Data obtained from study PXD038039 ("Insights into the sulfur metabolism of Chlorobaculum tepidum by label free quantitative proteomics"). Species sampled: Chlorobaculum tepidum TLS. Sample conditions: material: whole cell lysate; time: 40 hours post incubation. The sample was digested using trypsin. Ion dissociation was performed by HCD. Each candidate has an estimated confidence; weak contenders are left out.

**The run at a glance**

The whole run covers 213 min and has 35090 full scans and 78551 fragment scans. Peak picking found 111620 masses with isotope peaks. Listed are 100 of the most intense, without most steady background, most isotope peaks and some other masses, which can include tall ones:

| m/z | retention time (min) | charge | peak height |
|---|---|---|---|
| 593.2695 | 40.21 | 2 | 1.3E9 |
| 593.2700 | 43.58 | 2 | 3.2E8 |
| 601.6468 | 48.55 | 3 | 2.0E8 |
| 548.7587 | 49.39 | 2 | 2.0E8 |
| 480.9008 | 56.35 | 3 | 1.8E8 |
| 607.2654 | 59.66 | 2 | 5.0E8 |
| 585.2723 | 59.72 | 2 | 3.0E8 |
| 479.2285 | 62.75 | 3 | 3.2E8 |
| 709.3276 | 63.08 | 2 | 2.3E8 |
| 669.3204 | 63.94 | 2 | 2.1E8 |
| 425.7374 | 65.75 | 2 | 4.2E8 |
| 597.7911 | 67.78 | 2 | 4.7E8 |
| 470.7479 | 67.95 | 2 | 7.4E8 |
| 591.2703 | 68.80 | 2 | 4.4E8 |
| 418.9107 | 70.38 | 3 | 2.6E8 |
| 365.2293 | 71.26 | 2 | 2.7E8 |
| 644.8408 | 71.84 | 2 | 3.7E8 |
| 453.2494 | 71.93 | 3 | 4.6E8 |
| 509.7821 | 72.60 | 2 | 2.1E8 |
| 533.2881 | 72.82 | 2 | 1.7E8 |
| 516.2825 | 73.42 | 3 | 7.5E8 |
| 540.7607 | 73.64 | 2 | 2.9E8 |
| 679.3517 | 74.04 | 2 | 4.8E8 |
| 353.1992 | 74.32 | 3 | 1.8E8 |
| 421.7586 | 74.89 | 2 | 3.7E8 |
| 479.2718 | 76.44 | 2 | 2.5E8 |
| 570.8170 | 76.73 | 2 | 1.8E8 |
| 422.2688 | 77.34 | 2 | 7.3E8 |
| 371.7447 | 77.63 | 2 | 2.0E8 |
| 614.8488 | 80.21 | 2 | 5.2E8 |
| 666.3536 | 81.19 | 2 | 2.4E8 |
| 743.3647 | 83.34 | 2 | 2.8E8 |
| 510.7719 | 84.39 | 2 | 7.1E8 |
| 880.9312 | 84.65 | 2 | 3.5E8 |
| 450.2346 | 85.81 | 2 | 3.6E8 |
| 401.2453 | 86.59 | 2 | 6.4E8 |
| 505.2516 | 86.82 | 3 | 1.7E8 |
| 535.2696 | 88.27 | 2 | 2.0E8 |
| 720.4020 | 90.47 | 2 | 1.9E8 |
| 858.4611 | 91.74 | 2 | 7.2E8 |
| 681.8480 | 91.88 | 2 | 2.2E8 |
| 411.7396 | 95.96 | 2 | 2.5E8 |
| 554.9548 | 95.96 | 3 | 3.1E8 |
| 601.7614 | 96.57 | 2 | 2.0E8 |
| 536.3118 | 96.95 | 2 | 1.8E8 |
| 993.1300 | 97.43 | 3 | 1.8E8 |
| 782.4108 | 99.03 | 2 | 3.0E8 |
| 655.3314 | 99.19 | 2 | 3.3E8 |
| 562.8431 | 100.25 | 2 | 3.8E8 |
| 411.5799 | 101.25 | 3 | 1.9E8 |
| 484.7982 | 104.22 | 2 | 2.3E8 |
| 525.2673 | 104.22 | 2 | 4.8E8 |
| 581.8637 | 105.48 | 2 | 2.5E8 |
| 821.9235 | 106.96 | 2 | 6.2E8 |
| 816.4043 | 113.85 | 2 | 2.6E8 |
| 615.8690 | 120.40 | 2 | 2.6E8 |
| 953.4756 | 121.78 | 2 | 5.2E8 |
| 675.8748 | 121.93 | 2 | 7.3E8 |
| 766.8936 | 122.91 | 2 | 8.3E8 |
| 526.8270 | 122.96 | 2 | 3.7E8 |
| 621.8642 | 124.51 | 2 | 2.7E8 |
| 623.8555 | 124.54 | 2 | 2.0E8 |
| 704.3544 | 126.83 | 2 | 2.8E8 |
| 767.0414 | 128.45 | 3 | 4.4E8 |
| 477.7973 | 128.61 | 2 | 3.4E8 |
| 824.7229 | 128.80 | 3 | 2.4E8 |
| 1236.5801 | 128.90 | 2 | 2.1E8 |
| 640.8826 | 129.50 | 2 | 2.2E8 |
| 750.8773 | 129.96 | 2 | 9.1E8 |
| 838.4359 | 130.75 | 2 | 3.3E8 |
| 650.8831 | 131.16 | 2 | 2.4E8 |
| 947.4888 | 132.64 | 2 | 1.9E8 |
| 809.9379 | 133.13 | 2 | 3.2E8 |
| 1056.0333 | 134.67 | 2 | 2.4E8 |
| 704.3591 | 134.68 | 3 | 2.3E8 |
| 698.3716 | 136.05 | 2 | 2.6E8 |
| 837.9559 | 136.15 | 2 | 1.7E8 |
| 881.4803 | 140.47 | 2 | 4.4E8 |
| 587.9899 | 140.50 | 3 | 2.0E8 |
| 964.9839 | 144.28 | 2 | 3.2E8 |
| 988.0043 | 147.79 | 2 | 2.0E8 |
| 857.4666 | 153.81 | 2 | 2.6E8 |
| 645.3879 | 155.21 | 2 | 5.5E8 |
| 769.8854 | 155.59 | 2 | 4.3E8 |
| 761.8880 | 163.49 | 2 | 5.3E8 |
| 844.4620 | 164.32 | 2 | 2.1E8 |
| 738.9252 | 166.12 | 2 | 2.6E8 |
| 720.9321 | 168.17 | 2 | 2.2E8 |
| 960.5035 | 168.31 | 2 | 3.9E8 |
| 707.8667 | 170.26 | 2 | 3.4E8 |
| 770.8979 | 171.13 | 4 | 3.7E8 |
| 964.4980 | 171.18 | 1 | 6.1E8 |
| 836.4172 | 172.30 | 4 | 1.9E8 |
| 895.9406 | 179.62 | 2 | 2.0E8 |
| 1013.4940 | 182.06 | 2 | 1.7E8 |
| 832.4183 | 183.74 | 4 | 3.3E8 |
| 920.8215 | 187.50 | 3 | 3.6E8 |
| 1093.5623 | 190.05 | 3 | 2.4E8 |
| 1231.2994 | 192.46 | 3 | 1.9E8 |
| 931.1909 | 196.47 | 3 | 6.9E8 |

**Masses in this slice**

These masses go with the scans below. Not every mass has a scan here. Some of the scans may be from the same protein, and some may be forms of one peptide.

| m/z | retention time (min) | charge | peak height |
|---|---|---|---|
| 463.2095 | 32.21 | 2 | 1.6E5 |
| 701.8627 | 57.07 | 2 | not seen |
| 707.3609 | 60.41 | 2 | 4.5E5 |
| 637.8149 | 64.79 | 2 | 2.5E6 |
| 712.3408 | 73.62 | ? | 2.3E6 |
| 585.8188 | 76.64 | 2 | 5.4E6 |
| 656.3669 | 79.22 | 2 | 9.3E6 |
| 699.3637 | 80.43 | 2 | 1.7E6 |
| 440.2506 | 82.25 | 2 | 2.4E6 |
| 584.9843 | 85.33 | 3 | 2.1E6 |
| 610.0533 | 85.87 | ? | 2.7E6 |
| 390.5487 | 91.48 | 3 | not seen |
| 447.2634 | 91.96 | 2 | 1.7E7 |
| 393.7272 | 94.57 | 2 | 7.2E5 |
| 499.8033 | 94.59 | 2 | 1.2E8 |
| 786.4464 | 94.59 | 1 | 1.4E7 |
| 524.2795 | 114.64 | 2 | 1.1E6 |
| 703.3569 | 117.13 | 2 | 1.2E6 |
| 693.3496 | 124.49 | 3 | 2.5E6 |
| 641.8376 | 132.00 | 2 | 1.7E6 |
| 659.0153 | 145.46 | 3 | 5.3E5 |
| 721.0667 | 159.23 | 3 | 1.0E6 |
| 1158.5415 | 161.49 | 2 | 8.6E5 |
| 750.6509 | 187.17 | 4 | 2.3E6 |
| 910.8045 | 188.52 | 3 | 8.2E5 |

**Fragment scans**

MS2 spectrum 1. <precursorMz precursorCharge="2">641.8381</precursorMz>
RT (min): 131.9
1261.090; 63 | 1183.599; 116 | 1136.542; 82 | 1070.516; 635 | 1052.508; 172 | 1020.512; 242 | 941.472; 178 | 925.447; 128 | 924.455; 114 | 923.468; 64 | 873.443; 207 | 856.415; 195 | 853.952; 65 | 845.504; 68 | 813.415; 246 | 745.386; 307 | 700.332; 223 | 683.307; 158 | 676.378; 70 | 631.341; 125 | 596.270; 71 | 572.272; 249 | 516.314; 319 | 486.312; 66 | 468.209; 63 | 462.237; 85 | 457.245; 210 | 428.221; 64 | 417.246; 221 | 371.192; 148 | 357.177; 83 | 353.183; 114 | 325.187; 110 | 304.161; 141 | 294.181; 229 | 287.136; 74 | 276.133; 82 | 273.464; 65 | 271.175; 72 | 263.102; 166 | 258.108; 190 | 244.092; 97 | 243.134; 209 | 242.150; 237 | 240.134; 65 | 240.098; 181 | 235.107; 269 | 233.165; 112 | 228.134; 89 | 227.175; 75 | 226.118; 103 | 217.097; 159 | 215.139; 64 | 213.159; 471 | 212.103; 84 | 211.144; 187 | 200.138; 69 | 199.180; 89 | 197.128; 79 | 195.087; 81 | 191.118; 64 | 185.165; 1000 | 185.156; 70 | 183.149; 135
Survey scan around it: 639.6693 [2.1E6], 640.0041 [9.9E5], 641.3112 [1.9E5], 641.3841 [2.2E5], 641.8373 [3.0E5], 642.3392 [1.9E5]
Sequences that fit:
1. VLEQLQDYFK (99%)
From: DNA 3'-5' helicase (uvrD, Q8KFI3)
Annotation:
a2	185.165
b2	213.159
int. LE-CO	215.139
int. EQ-H2O	240.098
int. QL	242.150
int. LE	243.134
int. QD	244.092
int. EQ	258.108
y2	294.181
int. LEQ-H2O	353.183
int. LQD	357.177
int. LEQ	371.192
y3	457.245
y7-H2O++	462.237
y4	572.272
y5-NH3	683.307
y5	700.332
y6	813.415
y7-H2O	923.468
y7-NH3	924.455
y7	941.472
y8-H2O	1052.508
y8	1070.516
y9	1183.599

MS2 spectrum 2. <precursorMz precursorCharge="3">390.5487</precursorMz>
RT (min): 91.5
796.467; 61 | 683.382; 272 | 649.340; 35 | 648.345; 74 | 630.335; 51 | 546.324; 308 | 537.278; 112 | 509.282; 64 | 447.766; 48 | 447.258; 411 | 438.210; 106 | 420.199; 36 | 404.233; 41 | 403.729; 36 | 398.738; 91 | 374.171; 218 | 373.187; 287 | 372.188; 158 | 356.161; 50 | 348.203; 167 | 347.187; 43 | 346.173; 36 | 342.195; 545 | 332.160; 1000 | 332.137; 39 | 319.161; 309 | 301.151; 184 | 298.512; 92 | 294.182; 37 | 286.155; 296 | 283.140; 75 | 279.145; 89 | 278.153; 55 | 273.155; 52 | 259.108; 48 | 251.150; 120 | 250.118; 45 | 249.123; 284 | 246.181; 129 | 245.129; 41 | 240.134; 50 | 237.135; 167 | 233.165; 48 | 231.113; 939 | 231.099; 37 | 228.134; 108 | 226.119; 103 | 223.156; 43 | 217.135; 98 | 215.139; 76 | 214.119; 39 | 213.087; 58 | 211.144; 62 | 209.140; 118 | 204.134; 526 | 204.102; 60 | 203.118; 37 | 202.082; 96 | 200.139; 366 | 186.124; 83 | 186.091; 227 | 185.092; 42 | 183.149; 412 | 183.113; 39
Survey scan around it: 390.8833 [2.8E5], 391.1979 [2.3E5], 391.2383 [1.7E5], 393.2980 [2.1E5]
Sequences that fit:
1. EFPIHVSNVK (99%)
From: Large ribosomal subunit protein uL24 (rplX, Q8KAI3)
Annotation:
y2	246.181
a2	249.123
b2-H2O	259.108
int. VSN-H2O	283.140
y8+++	298.512
int. VSN	301.151
y6++	342.195
a3	346.173
int. PIH	348.203
b3-H2O	356.161
b3	374.171
y7++	398.738
int. HVSN	438.210
y4	447.258
y5	546.324
int. PIHVSN	648.345
y6	683.382
y7	796.467

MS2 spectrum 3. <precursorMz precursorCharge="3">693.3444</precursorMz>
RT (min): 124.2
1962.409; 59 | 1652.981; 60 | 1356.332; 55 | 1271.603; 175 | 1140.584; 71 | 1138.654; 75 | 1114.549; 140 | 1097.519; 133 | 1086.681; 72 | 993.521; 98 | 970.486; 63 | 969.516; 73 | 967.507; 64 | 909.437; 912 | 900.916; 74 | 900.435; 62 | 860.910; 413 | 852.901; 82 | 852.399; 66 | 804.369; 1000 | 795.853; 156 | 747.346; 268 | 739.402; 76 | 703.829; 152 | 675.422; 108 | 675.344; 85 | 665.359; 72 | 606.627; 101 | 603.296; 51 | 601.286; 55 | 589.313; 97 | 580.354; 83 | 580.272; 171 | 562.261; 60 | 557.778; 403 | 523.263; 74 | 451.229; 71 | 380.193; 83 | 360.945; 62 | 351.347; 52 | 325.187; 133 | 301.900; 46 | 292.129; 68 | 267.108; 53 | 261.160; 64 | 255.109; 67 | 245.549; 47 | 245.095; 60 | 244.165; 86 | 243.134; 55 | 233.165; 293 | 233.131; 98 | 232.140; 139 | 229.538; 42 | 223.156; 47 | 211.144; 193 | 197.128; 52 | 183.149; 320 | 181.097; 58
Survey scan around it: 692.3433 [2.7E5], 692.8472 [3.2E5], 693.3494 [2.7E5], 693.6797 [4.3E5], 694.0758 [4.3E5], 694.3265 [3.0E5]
Sequences that fit:
1. LFPLNSYEPGELEEERR (90%)
From: DNA 3'-5' helicase (uvrD, Q8KFI3)
Annotation:
int. PL-CO	183.149
int. PL	211.144
a2	233.165
int. EL	243.134
b2	261.160
int. PLN	325.187
y9++	557.778
y15+++	606.627
y11++	703.829
y12++	747.346
y13-NH3++	795.853
y13++	804.369
y14-NH3++	852.399
y14-NH3++ 13C	852.901
y14++	860.910
y15-H2O++	900.435
y15-NH3++	900.916
y15++	909.437
y9-NH3	1097.519
y9	1114.549

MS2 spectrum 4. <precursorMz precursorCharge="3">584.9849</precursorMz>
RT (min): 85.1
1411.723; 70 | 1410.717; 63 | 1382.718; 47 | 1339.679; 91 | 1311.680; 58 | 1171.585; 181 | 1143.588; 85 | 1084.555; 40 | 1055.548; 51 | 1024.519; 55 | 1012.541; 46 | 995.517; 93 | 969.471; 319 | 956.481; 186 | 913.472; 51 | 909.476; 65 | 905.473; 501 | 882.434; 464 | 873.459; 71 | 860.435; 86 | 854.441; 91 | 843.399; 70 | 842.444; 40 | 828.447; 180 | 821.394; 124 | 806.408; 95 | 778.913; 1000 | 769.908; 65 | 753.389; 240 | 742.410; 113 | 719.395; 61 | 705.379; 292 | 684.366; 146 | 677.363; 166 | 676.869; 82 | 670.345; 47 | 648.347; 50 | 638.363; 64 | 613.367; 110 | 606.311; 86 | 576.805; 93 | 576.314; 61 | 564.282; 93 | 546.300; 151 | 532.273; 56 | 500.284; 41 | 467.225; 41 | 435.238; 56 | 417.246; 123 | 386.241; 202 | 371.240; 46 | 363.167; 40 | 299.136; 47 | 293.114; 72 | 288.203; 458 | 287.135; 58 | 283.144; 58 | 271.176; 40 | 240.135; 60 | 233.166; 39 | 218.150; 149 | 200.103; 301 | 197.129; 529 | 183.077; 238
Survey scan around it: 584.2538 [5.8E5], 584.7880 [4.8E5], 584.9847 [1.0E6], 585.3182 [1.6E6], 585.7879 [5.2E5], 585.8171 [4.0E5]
Sequences that fit:
1. PVFGSSLRPQPGGSPAAK (90%)
From: DNA 3'-5' helicase (uvrD, Q8KFI3)
Annotation:
b2	197.129
y2	218.150
int. PAA	240.135
y3-H2O	271.176
int. PGGS	299.136
y4	386.241
int. PGGSPA	467.225
y14++	676.869
y8	684.366
y15++	705.379
y16-H2O++	769.908
y16++	778.913
y17++	828.447
y10	909.476

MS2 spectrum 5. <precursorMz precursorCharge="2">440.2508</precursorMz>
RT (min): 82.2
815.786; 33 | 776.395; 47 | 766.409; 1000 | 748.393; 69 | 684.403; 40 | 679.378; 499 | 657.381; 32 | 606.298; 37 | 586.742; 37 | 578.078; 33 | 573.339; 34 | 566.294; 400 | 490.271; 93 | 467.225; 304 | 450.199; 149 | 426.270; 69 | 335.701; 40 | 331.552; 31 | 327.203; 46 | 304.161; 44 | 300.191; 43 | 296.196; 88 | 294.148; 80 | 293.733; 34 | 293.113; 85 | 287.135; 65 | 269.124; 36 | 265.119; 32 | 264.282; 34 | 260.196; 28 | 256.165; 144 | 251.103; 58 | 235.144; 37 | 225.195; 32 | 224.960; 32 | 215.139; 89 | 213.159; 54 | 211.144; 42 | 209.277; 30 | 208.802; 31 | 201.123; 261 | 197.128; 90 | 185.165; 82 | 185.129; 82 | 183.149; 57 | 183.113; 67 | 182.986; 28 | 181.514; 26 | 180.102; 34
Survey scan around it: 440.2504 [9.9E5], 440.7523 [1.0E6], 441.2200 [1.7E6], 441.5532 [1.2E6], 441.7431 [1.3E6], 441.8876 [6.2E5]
Sequences that fit:
1. ISLVYER (99%)
From: DNA 3'-5' helicase (uvrD, Q8KFI3)
Annotation:
b2-H2O	183.113
int. LV-CO	185.165
b2	201.123
int. LV	213.159
int. YE-CO	265.119
y2-NH3	287.135
int. YE	293.113
b3-H2O	296.196
int. SLV	300.191
y2	304.161
y3-NH3	450.199
y3	467.225
y4	566.294
y5	679.378
y6-H2O	748.393
y6	766.409

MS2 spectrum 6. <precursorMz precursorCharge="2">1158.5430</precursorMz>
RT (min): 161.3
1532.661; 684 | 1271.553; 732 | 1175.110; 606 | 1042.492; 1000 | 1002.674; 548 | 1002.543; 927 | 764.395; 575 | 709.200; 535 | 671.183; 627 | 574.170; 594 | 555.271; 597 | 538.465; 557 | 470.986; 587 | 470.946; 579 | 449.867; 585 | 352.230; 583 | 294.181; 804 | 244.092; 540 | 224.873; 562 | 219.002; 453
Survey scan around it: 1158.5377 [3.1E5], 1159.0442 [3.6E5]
Sequences that fit:
1. GADISNILNFNDDYGDAQVFK (90%)
From: DNA 3'-5' helicase (uvrD, Q8KFI3)
Annotation:
b3	244.092
y2	294.181
y7	764.395
y9	1042.492
y11	1271.553
y13	1532.661

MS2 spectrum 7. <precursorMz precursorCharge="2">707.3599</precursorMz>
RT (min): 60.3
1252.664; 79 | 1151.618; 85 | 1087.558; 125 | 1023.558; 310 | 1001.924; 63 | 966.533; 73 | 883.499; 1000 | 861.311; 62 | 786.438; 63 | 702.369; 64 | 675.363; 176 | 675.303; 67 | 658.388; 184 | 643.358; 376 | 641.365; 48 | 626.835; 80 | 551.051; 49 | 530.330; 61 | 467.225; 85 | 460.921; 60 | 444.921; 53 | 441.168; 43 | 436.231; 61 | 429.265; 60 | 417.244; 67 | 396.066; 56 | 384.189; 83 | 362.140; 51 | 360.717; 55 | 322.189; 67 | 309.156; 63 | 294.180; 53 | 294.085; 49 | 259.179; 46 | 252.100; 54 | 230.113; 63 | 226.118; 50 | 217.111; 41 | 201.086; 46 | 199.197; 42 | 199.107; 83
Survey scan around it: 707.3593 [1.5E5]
Sequences that fit:
1. PTQGM(ox)PQGAIIER (99%)
From: Large ribosomal subunit protein uL24 (rplX, Q8KAI3)
Annotation:
b2	199.107
int. PQ	226.118
int. TQ	230.113
b3-H2O	309.156
b4	384.189
y3	417.244
b5-CH4SO	467.225
y4	530.330
y6-NH3	641.365
y6	658.388
p-CH4SO++	675.363
y7	786.438
y8	883.499
y9-CH4SO	966.533
y10-CH4SO	1023.558
y10	1087.558
y11-CH4SO	1151.618
y12-CH4SO	1252.664

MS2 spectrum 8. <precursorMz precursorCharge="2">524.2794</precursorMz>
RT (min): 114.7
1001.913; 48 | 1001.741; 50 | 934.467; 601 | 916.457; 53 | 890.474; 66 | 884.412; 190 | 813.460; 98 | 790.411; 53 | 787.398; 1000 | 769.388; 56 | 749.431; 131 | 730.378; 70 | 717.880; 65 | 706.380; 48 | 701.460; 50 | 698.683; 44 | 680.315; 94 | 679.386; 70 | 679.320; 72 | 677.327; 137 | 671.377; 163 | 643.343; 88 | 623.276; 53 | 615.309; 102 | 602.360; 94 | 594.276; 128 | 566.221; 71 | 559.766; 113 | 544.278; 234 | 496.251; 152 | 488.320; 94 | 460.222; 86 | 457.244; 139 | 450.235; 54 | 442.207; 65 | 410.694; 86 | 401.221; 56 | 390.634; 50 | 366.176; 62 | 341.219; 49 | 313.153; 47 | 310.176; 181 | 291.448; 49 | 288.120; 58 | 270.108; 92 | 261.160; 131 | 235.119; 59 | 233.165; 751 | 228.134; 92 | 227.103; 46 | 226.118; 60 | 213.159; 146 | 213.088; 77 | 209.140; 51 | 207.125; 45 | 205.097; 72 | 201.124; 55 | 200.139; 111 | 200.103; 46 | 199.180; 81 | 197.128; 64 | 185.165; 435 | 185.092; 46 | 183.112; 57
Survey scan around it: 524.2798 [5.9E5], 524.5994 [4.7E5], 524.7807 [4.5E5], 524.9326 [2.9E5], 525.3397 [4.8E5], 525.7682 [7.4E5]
Sequences that fit:
1. IFGSVSFYK (99%)
From: DNA 3'-5' helicase (uvrD, Q8KFI3)
Annotation:
int. FG	205.097
a2	233.165
b2	261.160
y2	310.176
y3	457.244
y4	544.278
y5	643.343
y6	730.378
y7-H2O	769.388
y7	787.398
y8-H2O	916.457
y8	934.467

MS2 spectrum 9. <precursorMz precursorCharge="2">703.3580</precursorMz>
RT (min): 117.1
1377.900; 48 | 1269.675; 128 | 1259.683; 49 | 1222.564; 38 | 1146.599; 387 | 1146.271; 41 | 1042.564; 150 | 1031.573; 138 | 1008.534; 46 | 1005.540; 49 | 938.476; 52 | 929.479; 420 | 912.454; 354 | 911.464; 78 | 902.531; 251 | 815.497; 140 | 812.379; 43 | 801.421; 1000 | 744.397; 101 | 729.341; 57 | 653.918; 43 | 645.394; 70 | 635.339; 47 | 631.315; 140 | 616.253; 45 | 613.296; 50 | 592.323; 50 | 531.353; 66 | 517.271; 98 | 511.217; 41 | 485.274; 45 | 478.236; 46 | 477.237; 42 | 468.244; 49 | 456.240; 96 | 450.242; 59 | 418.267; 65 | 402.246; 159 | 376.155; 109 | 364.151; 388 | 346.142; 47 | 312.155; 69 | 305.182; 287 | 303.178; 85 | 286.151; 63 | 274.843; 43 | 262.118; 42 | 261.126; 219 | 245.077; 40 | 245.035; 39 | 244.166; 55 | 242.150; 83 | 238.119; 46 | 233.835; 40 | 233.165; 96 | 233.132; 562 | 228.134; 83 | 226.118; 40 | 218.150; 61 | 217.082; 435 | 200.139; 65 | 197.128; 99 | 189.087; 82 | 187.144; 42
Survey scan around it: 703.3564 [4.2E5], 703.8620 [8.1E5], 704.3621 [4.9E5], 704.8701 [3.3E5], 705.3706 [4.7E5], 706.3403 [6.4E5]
Sequences that fit:
1. TDFLQGLNDVQR (99%)
From: DNA 3'-5' helicase (uvrD, Q8KFI3)
Annotation:
a2	189.087
int. LN-CO	200.139
b2	217.082
int. LN	228.134
int. LQ	242.150
y2-NH3	286.151
y2	303.178
b3-H2O	346.142
b3	364.151
y3	402.246
y8-H2O++	456.240
b4	477.237
y4	517.271
y5	631.315
y6	744.397
y7	801.421
y8-H2O	911.464
y8-NH3	912.454
y8	929.479
y9	1042.564

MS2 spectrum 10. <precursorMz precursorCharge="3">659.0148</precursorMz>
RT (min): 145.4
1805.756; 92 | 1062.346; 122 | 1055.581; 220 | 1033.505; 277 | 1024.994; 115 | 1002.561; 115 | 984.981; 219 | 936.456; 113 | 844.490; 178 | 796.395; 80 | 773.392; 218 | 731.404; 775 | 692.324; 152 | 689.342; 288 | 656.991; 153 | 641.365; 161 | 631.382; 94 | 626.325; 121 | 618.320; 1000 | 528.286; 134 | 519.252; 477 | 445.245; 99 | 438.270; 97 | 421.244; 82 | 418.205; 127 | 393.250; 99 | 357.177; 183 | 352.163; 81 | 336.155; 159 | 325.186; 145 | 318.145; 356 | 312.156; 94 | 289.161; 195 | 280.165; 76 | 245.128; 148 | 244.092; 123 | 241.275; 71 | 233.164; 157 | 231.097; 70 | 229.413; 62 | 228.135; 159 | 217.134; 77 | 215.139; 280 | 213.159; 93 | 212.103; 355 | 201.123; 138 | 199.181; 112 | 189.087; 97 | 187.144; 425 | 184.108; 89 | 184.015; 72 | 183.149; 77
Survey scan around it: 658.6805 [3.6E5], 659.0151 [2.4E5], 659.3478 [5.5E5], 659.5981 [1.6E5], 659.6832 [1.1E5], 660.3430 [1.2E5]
Sequences that fit:
1. STFINEINPNIIVTEGGR selected as M+1 (98%)
From: DNA 3'-5' helicase (uvrD, Q8KFI3)
Annotation:
int. NP-CO	184.108
b2	189.087
int. VT	201.123
int. NP	212.103
int. IV	213.159
int. IN	228.135
int. TE	231.097
int. NE	244.092
y3	289.161
b3-H2O	318.145
int. INP	325.186
b3	336.155
int. INE	357.177
y4	418.205
int. PNII	438.270
y5	519.252
y6	618.320
b6	692.324
y7	731.404
y8	844.490
y10	1055.581

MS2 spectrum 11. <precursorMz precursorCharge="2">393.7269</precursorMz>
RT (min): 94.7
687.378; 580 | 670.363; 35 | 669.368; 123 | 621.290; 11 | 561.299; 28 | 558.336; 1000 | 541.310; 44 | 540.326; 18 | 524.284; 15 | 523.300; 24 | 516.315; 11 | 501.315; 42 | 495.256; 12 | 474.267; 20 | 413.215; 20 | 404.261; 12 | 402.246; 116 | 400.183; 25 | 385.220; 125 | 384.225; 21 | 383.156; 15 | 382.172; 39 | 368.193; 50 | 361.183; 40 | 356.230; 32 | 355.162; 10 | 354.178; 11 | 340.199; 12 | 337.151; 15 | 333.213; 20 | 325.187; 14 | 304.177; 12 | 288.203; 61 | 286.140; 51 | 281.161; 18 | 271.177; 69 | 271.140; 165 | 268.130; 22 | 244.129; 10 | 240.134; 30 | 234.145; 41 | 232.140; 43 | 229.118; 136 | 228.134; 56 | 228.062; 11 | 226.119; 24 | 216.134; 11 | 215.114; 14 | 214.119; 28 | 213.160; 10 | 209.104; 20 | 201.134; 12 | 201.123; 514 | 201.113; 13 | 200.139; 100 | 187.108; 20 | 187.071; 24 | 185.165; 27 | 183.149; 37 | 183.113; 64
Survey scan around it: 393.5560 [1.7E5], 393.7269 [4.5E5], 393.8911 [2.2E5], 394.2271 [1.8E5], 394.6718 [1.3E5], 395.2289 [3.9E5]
Sequences that fit:
1. VEGVNIR (99%)
From: Large ribosomal subunit protein uL24 (rplX, Q8KAI3)
Annotation:
int. EG	187.071
int. NI-CO	200.139
a2	201.123
int. VN	214.119
int. NI	228.134
b2	229.118
b3-H2O	268.130
int. GVN	271.140
y2-NH3	271.177
b3	286.140
y2	288.203
int. GVNI	384.225
int. EGVN	400.183
y3	402.246
y4	501.315
y5-NH3	541.310
y5	558.336
y6-H2O	669.368
y6	687.378

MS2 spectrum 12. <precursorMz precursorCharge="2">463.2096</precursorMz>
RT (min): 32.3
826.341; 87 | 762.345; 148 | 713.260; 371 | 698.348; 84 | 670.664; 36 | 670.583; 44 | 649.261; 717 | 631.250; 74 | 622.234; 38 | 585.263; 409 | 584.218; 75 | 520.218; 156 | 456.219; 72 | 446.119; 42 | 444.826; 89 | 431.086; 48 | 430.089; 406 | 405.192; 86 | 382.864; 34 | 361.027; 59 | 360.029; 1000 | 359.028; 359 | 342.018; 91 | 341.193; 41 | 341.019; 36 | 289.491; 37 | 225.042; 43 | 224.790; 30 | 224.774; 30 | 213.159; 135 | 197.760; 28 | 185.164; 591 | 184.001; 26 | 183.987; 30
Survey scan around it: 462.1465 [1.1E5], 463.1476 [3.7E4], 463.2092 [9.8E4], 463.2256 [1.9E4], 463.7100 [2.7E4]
Sequences that fit:
1. VIEDM(ox)M(ox)R (99%)
From: DNA 3'-5' helicase (uvrD, Q8KFI3)
Annotation:
a2	185.164
b2	213.159
y3-CH4SO	405.192
y4-CH4SO	520.218
y4	584.218
y5-CH4SO	649.261
y5	713.260
y6-CH4SO	762.345
y6	826.341

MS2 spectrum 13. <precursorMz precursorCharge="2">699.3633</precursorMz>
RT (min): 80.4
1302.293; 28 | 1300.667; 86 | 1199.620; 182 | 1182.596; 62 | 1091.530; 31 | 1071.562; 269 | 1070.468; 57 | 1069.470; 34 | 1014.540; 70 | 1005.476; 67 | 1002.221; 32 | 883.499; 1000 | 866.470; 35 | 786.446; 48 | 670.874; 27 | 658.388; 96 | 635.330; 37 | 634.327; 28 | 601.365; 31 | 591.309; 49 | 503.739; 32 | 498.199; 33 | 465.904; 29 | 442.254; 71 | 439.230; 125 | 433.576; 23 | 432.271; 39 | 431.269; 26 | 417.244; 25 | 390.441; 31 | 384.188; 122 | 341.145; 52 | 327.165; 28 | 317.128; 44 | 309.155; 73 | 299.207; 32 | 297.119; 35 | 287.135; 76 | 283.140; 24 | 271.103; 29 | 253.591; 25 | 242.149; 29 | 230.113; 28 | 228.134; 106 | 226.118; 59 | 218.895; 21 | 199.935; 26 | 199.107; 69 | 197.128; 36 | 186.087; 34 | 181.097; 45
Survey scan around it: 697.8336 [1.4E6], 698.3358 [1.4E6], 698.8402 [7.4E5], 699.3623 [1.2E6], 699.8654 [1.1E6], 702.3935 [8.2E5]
Against scan 7, this peptide measures about 15.99 Da lighter. Shared peaks include scan 7's b2, b4, y3, y6, y7 and y8. Shifted by that mass: scan 7's y10 to 1071.562.
Sequences that fit:
1. PTQGMPQGAIIER (99%)
From: Large ribosomal subunit protein uL24 (rplX, Q8KAI3)
Annotation:
b2-H2O	181.097
int. QG	186.087
b2	199.107
int. PQ	226.118
int. TQ	230.113
int. GAI	242.149
int. PQG	283.140
y2-NH3	287.135
b3-H2O	309.155
int. QGM	317.128
b3	327.165
b4	384.188
y3	417.244
y8++	442.254
b5-NH3	498.199
y11-H2O++	591.309
y5	601.365
y6	658.388
y7	786.446
y8-NH3	866.470
y8	883.499
y9	1014.540
y10	1071.562
y11-NH3	1182.596
y11	1199.620
y12	1300.667

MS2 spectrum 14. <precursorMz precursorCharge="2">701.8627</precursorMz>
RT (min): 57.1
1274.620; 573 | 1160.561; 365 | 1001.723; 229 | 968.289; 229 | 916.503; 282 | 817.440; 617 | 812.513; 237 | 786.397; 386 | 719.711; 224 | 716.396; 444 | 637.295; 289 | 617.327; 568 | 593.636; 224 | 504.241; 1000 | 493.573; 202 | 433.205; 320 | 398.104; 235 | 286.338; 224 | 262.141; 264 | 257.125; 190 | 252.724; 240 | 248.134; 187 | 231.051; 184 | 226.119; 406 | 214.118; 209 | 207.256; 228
Sequences that fit:
1. KNDEVTVIAGNDK (99%)
From: Large ribosomal subunit protein uL24 (rplX, Q8KAI3)
Annotation:
b2-NH3	226.119
y2	262.141
y4	433.205
y5	504.241
y6	617.327
y7	716.396
b7	786.397
y8	817.440
y9	916.503
y11	1160.561
y12	1274.620

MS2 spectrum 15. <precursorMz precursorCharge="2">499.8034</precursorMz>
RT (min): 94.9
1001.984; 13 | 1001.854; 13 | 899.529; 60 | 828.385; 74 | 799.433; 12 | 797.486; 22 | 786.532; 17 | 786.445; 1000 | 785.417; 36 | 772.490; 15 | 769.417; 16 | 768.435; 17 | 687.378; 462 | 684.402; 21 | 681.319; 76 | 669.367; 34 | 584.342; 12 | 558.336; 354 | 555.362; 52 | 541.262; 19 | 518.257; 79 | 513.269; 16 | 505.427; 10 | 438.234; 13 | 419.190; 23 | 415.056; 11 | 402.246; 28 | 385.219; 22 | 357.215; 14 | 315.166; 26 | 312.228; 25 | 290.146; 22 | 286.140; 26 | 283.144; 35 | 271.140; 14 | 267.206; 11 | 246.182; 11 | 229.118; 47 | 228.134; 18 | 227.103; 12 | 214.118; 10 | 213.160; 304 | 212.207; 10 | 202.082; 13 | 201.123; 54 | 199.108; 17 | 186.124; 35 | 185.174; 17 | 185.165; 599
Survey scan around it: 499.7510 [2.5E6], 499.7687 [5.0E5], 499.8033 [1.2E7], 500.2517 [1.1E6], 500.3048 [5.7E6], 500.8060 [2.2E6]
Relative to scan 11, the neutral mass is about 212.15 Da heavier. The two peak together, so the shorter may have broken off the longer in the ion source. Shared peaks include that scan's y3, y5 and y6.
Sequences that fit:
1. VIVEGVNIR (99%)
From: Large ribosomal subunit protein uL24 (rplX, Q8KAI3)
Annotation:
a2	185.165
int. VN-CO	186.124
int. VE-CO	201.123
b2	213.160
int. VN	214.118
int. NI	228.134
int. VE	229.118
int. GVN	271.140
int. VEG	286.140
b3	312.228
y3-NH3	385.219
y3	402.246
y5	558.336
y6-H2O	669.367
y6	687.378
y7-H2O	768.435
y7-NH3	769.417
y7	786.445
y8	899.529

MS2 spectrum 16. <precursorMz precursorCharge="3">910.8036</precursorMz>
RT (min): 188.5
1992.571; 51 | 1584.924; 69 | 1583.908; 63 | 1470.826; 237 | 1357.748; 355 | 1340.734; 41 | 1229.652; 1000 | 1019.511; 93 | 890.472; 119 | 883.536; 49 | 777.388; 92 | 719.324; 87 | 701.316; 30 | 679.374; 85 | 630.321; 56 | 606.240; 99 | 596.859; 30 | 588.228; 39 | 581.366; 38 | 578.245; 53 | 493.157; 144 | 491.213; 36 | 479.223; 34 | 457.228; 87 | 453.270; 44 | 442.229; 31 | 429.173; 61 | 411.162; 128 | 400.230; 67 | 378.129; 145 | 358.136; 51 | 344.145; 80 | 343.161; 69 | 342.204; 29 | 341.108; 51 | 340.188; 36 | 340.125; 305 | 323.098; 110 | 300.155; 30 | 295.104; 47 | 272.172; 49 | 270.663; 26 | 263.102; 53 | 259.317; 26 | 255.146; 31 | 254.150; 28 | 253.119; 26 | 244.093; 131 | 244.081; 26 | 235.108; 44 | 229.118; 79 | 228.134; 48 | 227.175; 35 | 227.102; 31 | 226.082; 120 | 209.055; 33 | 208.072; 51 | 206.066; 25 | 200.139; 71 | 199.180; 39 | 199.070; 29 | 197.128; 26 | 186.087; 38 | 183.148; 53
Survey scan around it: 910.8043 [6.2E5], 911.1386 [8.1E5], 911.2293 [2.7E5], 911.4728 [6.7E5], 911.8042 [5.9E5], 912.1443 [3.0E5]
Sequences that fit:
1. ENNALDFDDLLIKPIELFTEQPR (99%)
From: DNA 3'-5' helicase (uvrD, Q8KFI3)
Annotation:
int. NA	186.087
int. LL-CO	199.180
b2-H2O	226.082
int. LL	227.175
int. LD	229.118
int. DF-CO	235.108
b2	244.093
y2-NH3	255.146
int. DF	263.102
y2	272.172
int. ALD	300.155
b3-H2O	340.125
int. PIE	340.188
b3-NH3	341.108
int. DLL	342.204
int. DDL	344.145
b3	358.136
int. DFD	378.129
y3	400.230
b4-H2O	411.162
b4	429.173
int. PIEL	453.270
int. DDLL	457.228
int. LDFD	491.213
int. DFDD	493.157
y5	630.321
y11++	679.374
y6	777.388
y7	890.472
y8	1019.511
y10	1229.652
y11	1357.748
y12	1470.826
y13	1583.908
y13 13C	1584.924

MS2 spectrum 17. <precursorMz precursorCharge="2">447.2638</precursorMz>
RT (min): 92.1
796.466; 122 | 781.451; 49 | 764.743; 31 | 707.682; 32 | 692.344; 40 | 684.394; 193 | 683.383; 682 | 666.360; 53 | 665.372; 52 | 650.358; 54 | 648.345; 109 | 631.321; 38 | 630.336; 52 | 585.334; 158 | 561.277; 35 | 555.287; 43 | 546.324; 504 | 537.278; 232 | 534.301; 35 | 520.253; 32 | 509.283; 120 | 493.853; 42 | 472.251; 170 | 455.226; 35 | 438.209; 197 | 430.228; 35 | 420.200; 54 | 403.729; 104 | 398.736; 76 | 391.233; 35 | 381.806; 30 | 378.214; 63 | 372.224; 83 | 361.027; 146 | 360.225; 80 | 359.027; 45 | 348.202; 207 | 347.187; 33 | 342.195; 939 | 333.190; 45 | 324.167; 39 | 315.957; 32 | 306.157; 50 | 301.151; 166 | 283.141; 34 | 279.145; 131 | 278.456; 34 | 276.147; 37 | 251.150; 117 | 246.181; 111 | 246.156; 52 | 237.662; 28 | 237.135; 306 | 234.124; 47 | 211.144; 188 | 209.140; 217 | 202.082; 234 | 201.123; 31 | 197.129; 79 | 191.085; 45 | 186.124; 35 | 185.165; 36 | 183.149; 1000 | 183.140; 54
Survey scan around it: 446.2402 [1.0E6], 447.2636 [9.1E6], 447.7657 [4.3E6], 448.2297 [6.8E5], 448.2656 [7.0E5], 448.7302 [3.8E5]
Relative to scan 2, this peptide measures about 276.11 Da lighter. Recurring here: scan 2's y2, y5, y6, y6++, y7 and y7++.
Sequences that fit:
1. PIHVSNVK (95%)
From: Large ribosomal subunit protein uL24 (rplX, Q8KAI3)
Annotation:
a2	183.149
int. SN	202.082
int. HV-CO	209.140
b2	211.144
int. HV	237.135
y2	246.181
int. IH	251.150
int. VSN-H2O	283.141
int. VSN	301.151
int. HVS-H2O	306.157
int. HVS	324.167
y6-H2O++	333.190
y6++	342.195
b3	348.202
y3	360.225
y7++	398.736
y4-NH3	430.228
int. HVSN	438.209
b5	534.301
y5	546.324
b6-H2O	630.336
b6-NH3	631.321
b6	648.345
y6-H2O	665.372
y6-NH3	666.360
y6	683.383
y7	796.466

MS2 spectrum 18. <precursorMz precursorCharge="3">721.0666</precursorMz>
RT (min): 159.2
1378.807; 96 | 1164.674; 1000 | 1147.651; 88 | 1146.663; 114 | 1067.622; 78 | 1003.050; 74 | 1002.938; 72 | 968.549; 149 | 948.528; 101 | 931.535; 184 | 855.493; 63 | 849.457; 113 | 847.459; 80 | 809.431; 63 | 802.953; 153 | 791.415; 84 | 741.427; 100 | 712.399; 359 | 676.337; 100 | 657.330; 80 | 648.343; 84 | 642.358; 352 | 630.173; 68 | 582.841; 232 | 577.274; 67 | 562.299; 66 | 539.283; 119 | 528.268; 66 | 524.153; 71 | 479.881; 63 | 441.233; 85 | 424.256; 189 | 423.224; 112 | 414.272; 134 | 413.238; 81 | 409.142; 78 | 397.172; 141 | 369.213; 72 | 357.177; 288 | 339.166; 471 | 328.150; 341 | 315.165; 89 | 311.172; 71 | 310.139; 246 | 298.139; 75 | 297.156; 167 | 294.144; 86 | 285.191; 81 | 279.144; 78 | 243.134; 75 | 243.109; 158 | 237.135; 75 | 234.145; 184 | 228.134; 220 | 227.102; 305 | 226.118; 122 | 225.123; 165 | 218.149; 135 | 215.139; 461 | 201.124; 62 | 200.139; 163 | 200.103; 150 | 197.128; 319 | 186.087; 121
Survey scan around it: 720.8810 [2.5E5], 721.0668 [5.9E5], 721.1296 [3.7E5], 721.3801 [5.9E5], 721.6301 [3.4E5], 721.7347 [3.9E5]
Sequences that fit:
1. ELNLSPETLPVNLVHSAISK (99%)
From: DNA 3'-5' helicase (uvrD, Q8KFI3)
Annotation:
int. PV	197.128
int. LN-CO	200.139
y4-NH3++	201.124
a2	215.139
b2-H2O	225.123
int. PE	227.102
int. LN	228.134
y2	234.145
int. VH	237.135
b2	243.134
int. NLS-H2O	297.156
int. PET-H2O	310.139
int. PVN	311.172
int. NLS	315.165
int. PET	328.150
b3-H2O	339.166
b3	357.177
int. LPVN	424.256
int. PETL	441.233
b5-H2O	539.283
y11++	582.841
y6	642.358
y7	741.427
y15++	802.953
y9	968.549
y10	1067.622
y11-H2O	1146.663
y11-NH3	1147.651
y11	1164.674
y13	1378.807
Probably mixed in: ANGVNPVEHVVALDGLSM(ox)IVHPSNPVAK (4+), giving b2 186.087, y2 218.149, b3 243.109, y4 414.272, y7 712.399, y8 849.457, y9 948.528

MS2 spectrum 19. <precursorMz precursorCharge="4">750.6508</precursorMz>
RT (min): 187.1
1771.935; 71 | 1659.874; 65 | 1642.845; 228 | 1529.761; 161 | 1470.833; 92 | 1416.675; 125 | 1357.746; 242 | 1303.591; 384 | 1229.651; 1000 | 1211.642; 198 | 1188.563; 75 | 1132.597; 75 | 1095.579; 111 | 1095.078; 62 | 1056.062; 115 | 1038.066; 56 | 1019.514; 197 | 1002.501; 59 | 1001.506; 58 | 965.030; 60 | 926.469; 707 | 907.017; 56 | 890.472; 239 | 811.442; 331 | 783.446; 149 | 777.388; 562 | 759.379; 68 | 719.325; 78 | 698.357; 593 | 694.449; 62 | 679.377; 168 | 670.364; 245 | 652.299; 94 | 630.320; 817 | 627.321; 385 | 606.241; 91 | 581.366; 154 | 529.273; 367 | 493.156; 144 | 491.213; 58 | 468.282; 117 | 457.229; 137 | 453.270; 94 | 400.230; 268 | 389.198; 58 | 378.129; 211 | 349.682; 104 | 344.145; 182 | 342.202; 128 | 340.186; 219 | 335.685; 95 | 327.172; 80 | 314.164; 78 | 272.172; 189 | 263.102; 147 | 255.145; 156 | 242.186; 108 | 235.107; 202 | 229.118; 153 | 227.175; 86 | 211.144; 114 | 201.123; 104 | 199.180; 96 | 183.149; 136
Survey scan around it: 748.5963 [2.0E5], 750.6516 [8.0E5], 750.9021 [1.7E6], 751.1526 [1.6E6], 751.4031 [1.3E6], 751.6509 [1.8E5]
Compared with scan 16, the neutral mass is about 269.19 Da heavier. Shared peaks include that scan's y5, y6, y7, y8, y10, y11, y11++ and y12. Shifted by that mass: that scan's b3 to 627.321 (b5 here), b4 to 698.357 (b6 here).
Sequences that fit:
1. LRENNALDFDDLLIKPIELFTEQPR (99%)
From: DNA 3'-5' helicase (uvrD, Q8KFI3)
Annotation:
int. PI-CO	183.149
int. LL-CO	199.180
int. LD-CO	201.123
int. PI	211.144
int. LL	227.175
int. LD	229.118
int. DF-CO	235.107
int. IK	242.186
y2-NH3	255.145
int. DF	263.102
y2	272.172
b5++	314.164
int. PIE	340.186
int. DLL	342.202
int. DDL	344.145
b6++	349.682
int. DFD	378.129
y6++	389.198
y3	400.230
int. PIEL	453.270
int. DDLL	457.229
int. KPIE	468.282
int. LDFD	491.213
int. DFDD	493.156
y4	529.273
b5	627.321
y5	630.320
b11++	652.299
a6	670.364
y11++	679.377
b6	698.357
y6-H2O	759.379
y6	777.388
a7	783.446
b7	811.442
y7	890.472
b8	926.469
y8-H2O	1001.506
y8-H2O 13C	1002.501
y8	1019.514
y18++	1095.078
y18++ 13C	1095.579
y9	1132.597
b10	1188.563
y10-H2O	1211.642
y10	1229.651
b11	1303.591
y11	1357.746
b12	1416.675
y12	1470.833
b13	1529.761
b14	1642.845

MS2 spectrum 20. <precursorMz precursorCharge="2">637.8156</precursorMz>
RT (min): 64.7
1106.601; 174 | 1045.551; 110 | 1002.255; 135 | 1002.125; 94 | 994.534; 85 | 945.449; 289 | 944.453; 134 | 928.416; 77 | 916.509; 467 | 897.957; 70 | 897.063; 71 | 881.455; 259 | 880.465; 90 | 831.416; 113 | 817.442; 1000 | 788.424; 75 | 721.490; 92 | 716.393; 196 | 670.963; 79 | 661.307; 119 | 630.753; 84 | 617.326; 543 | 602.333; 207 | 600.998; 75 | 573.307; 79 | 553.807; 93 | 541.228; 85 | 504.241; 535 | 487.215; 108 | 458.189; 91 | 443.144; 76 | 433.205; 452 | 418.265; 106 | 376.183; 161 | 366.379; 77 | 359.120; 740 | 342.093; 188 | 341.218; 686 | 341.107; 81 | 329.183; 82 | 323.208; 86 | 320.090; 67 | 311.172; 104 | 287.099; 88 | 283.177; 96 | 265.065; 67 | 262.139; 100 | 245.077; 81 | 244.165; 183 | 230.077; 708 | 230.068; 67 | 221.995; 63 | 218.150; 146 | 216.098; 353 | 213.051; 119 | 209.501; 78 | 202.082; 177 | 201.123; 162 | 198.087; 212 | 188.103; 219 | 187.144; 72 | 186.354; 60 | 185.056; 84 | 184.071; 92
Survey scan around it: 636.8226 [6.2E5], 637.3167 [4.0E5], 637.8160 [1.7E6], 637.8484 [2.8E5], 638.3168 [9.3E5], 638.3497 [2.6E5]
Compared with scan 14, this peptide measures about 128.09 Da lighter. Shared peaks include scan 14's y2, y4, y5, y6, y7, y8 and y9.
Sequences that fit:
1. NDEVTVIAGNDK (99%)
From: Large ribosomal subunit protein uL24 (rplX, Q8KAI3)
Annotation:
int. VT	201.123
a2	202.082
b2-NH3	213.051
b2	230.077
int. DE	245.077
y2	262.139
int. GND	287.099
b3-H2O	341.107
int. VIAG	341.218
b3-NH3	342.093
b3	359.120
y3	376.183
y4	433.205
b4	458.189
y5-NH3	487.215
y5	504.241
b5-H2O	541.228
y6	617.326
y7	716.393
y8	817.442
y9	916.509
y10	1045.551

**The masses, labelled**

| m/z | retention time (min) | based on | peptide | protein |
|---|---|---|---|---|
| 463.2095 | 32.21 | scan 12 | VIEDM(ox)M(ox)R | uvrD |
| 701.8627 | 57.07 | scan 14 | KNDEVTVIAGNDK | rplX |
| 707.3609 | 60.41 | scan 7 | PTQGM(ox)PQGAIIER | rplX |
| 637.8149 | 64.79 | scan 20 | NDEVTVIAGNDK | rplX |
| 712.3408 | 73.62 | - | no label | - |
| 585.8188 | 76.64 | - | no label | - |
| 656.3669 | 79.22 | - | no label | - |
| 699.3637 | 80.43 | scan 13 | PTQGMPQGAIIER | rplX |
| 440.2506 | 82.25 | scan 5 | ISLVYER | uvrD |
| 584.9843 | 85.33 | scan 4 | PVFGSSLRPQPGGSPAAK | uvrD |
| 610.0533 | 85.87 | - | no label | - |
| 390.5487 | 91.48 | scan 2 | EFPIHVSNVK | rplX |
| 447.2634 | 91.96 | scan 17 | PIHVSNVK | rplX |
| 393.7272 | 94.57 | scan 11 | VEGVNIR | rplX |
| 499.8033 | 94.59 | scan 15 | VIVEGVNIR | rplX |
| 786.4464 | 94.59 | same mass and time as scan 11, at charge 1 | VEGVNIR | rplX |
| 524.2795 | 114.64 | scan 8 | IFGSVSFYK | uvrD |
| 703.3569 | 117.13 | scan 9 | TDFLQGLNDVQR | uvrD |
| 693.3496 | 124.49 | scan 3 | LFPLNSYEPGELEEERR | uvrD |
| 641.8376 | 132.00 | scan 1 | VLEQLQDYFK | uvrD |
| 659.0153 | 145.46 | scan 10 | STFINEINPNIIVTEGGR selected as M+1 | uvrD |
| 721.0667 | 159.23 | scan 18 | ELNLSPETLPVNLVHSAISK | uvrD |
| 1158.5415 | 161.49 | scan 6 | GADISNILNFNDDYGDAQVFK | uvrD |
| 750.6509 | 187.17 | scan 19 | LRENNALDFDDLLIKPIELFTEQPR | uvrD |
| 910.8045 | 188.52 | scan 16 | ENNALDFDDLLIKPIELFTEQPR | uvrD |

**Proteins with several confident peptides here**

- Scans 1, 3, 4, 5, 6, 8, 9, 10, 12, 16, 18 and 19: 12 peptides of DNA 3'-5' helicase (uvrD, Q8KFI3). These scans cover residues 13-24, 139-158, 181-187, 192-226, 269-289, 374-380, 388-396, 588-604, 637-654 and 672-689 of its 759 residues.
- Scans 2, 7, 11, 13, 14, 15, 17 and 20: 7 peptides of Large ribosomal subunit protein uL24 (rplX, Q8KAI3). These scans cover residues 14-26, 42-50 and 56-78 of its 80 residues.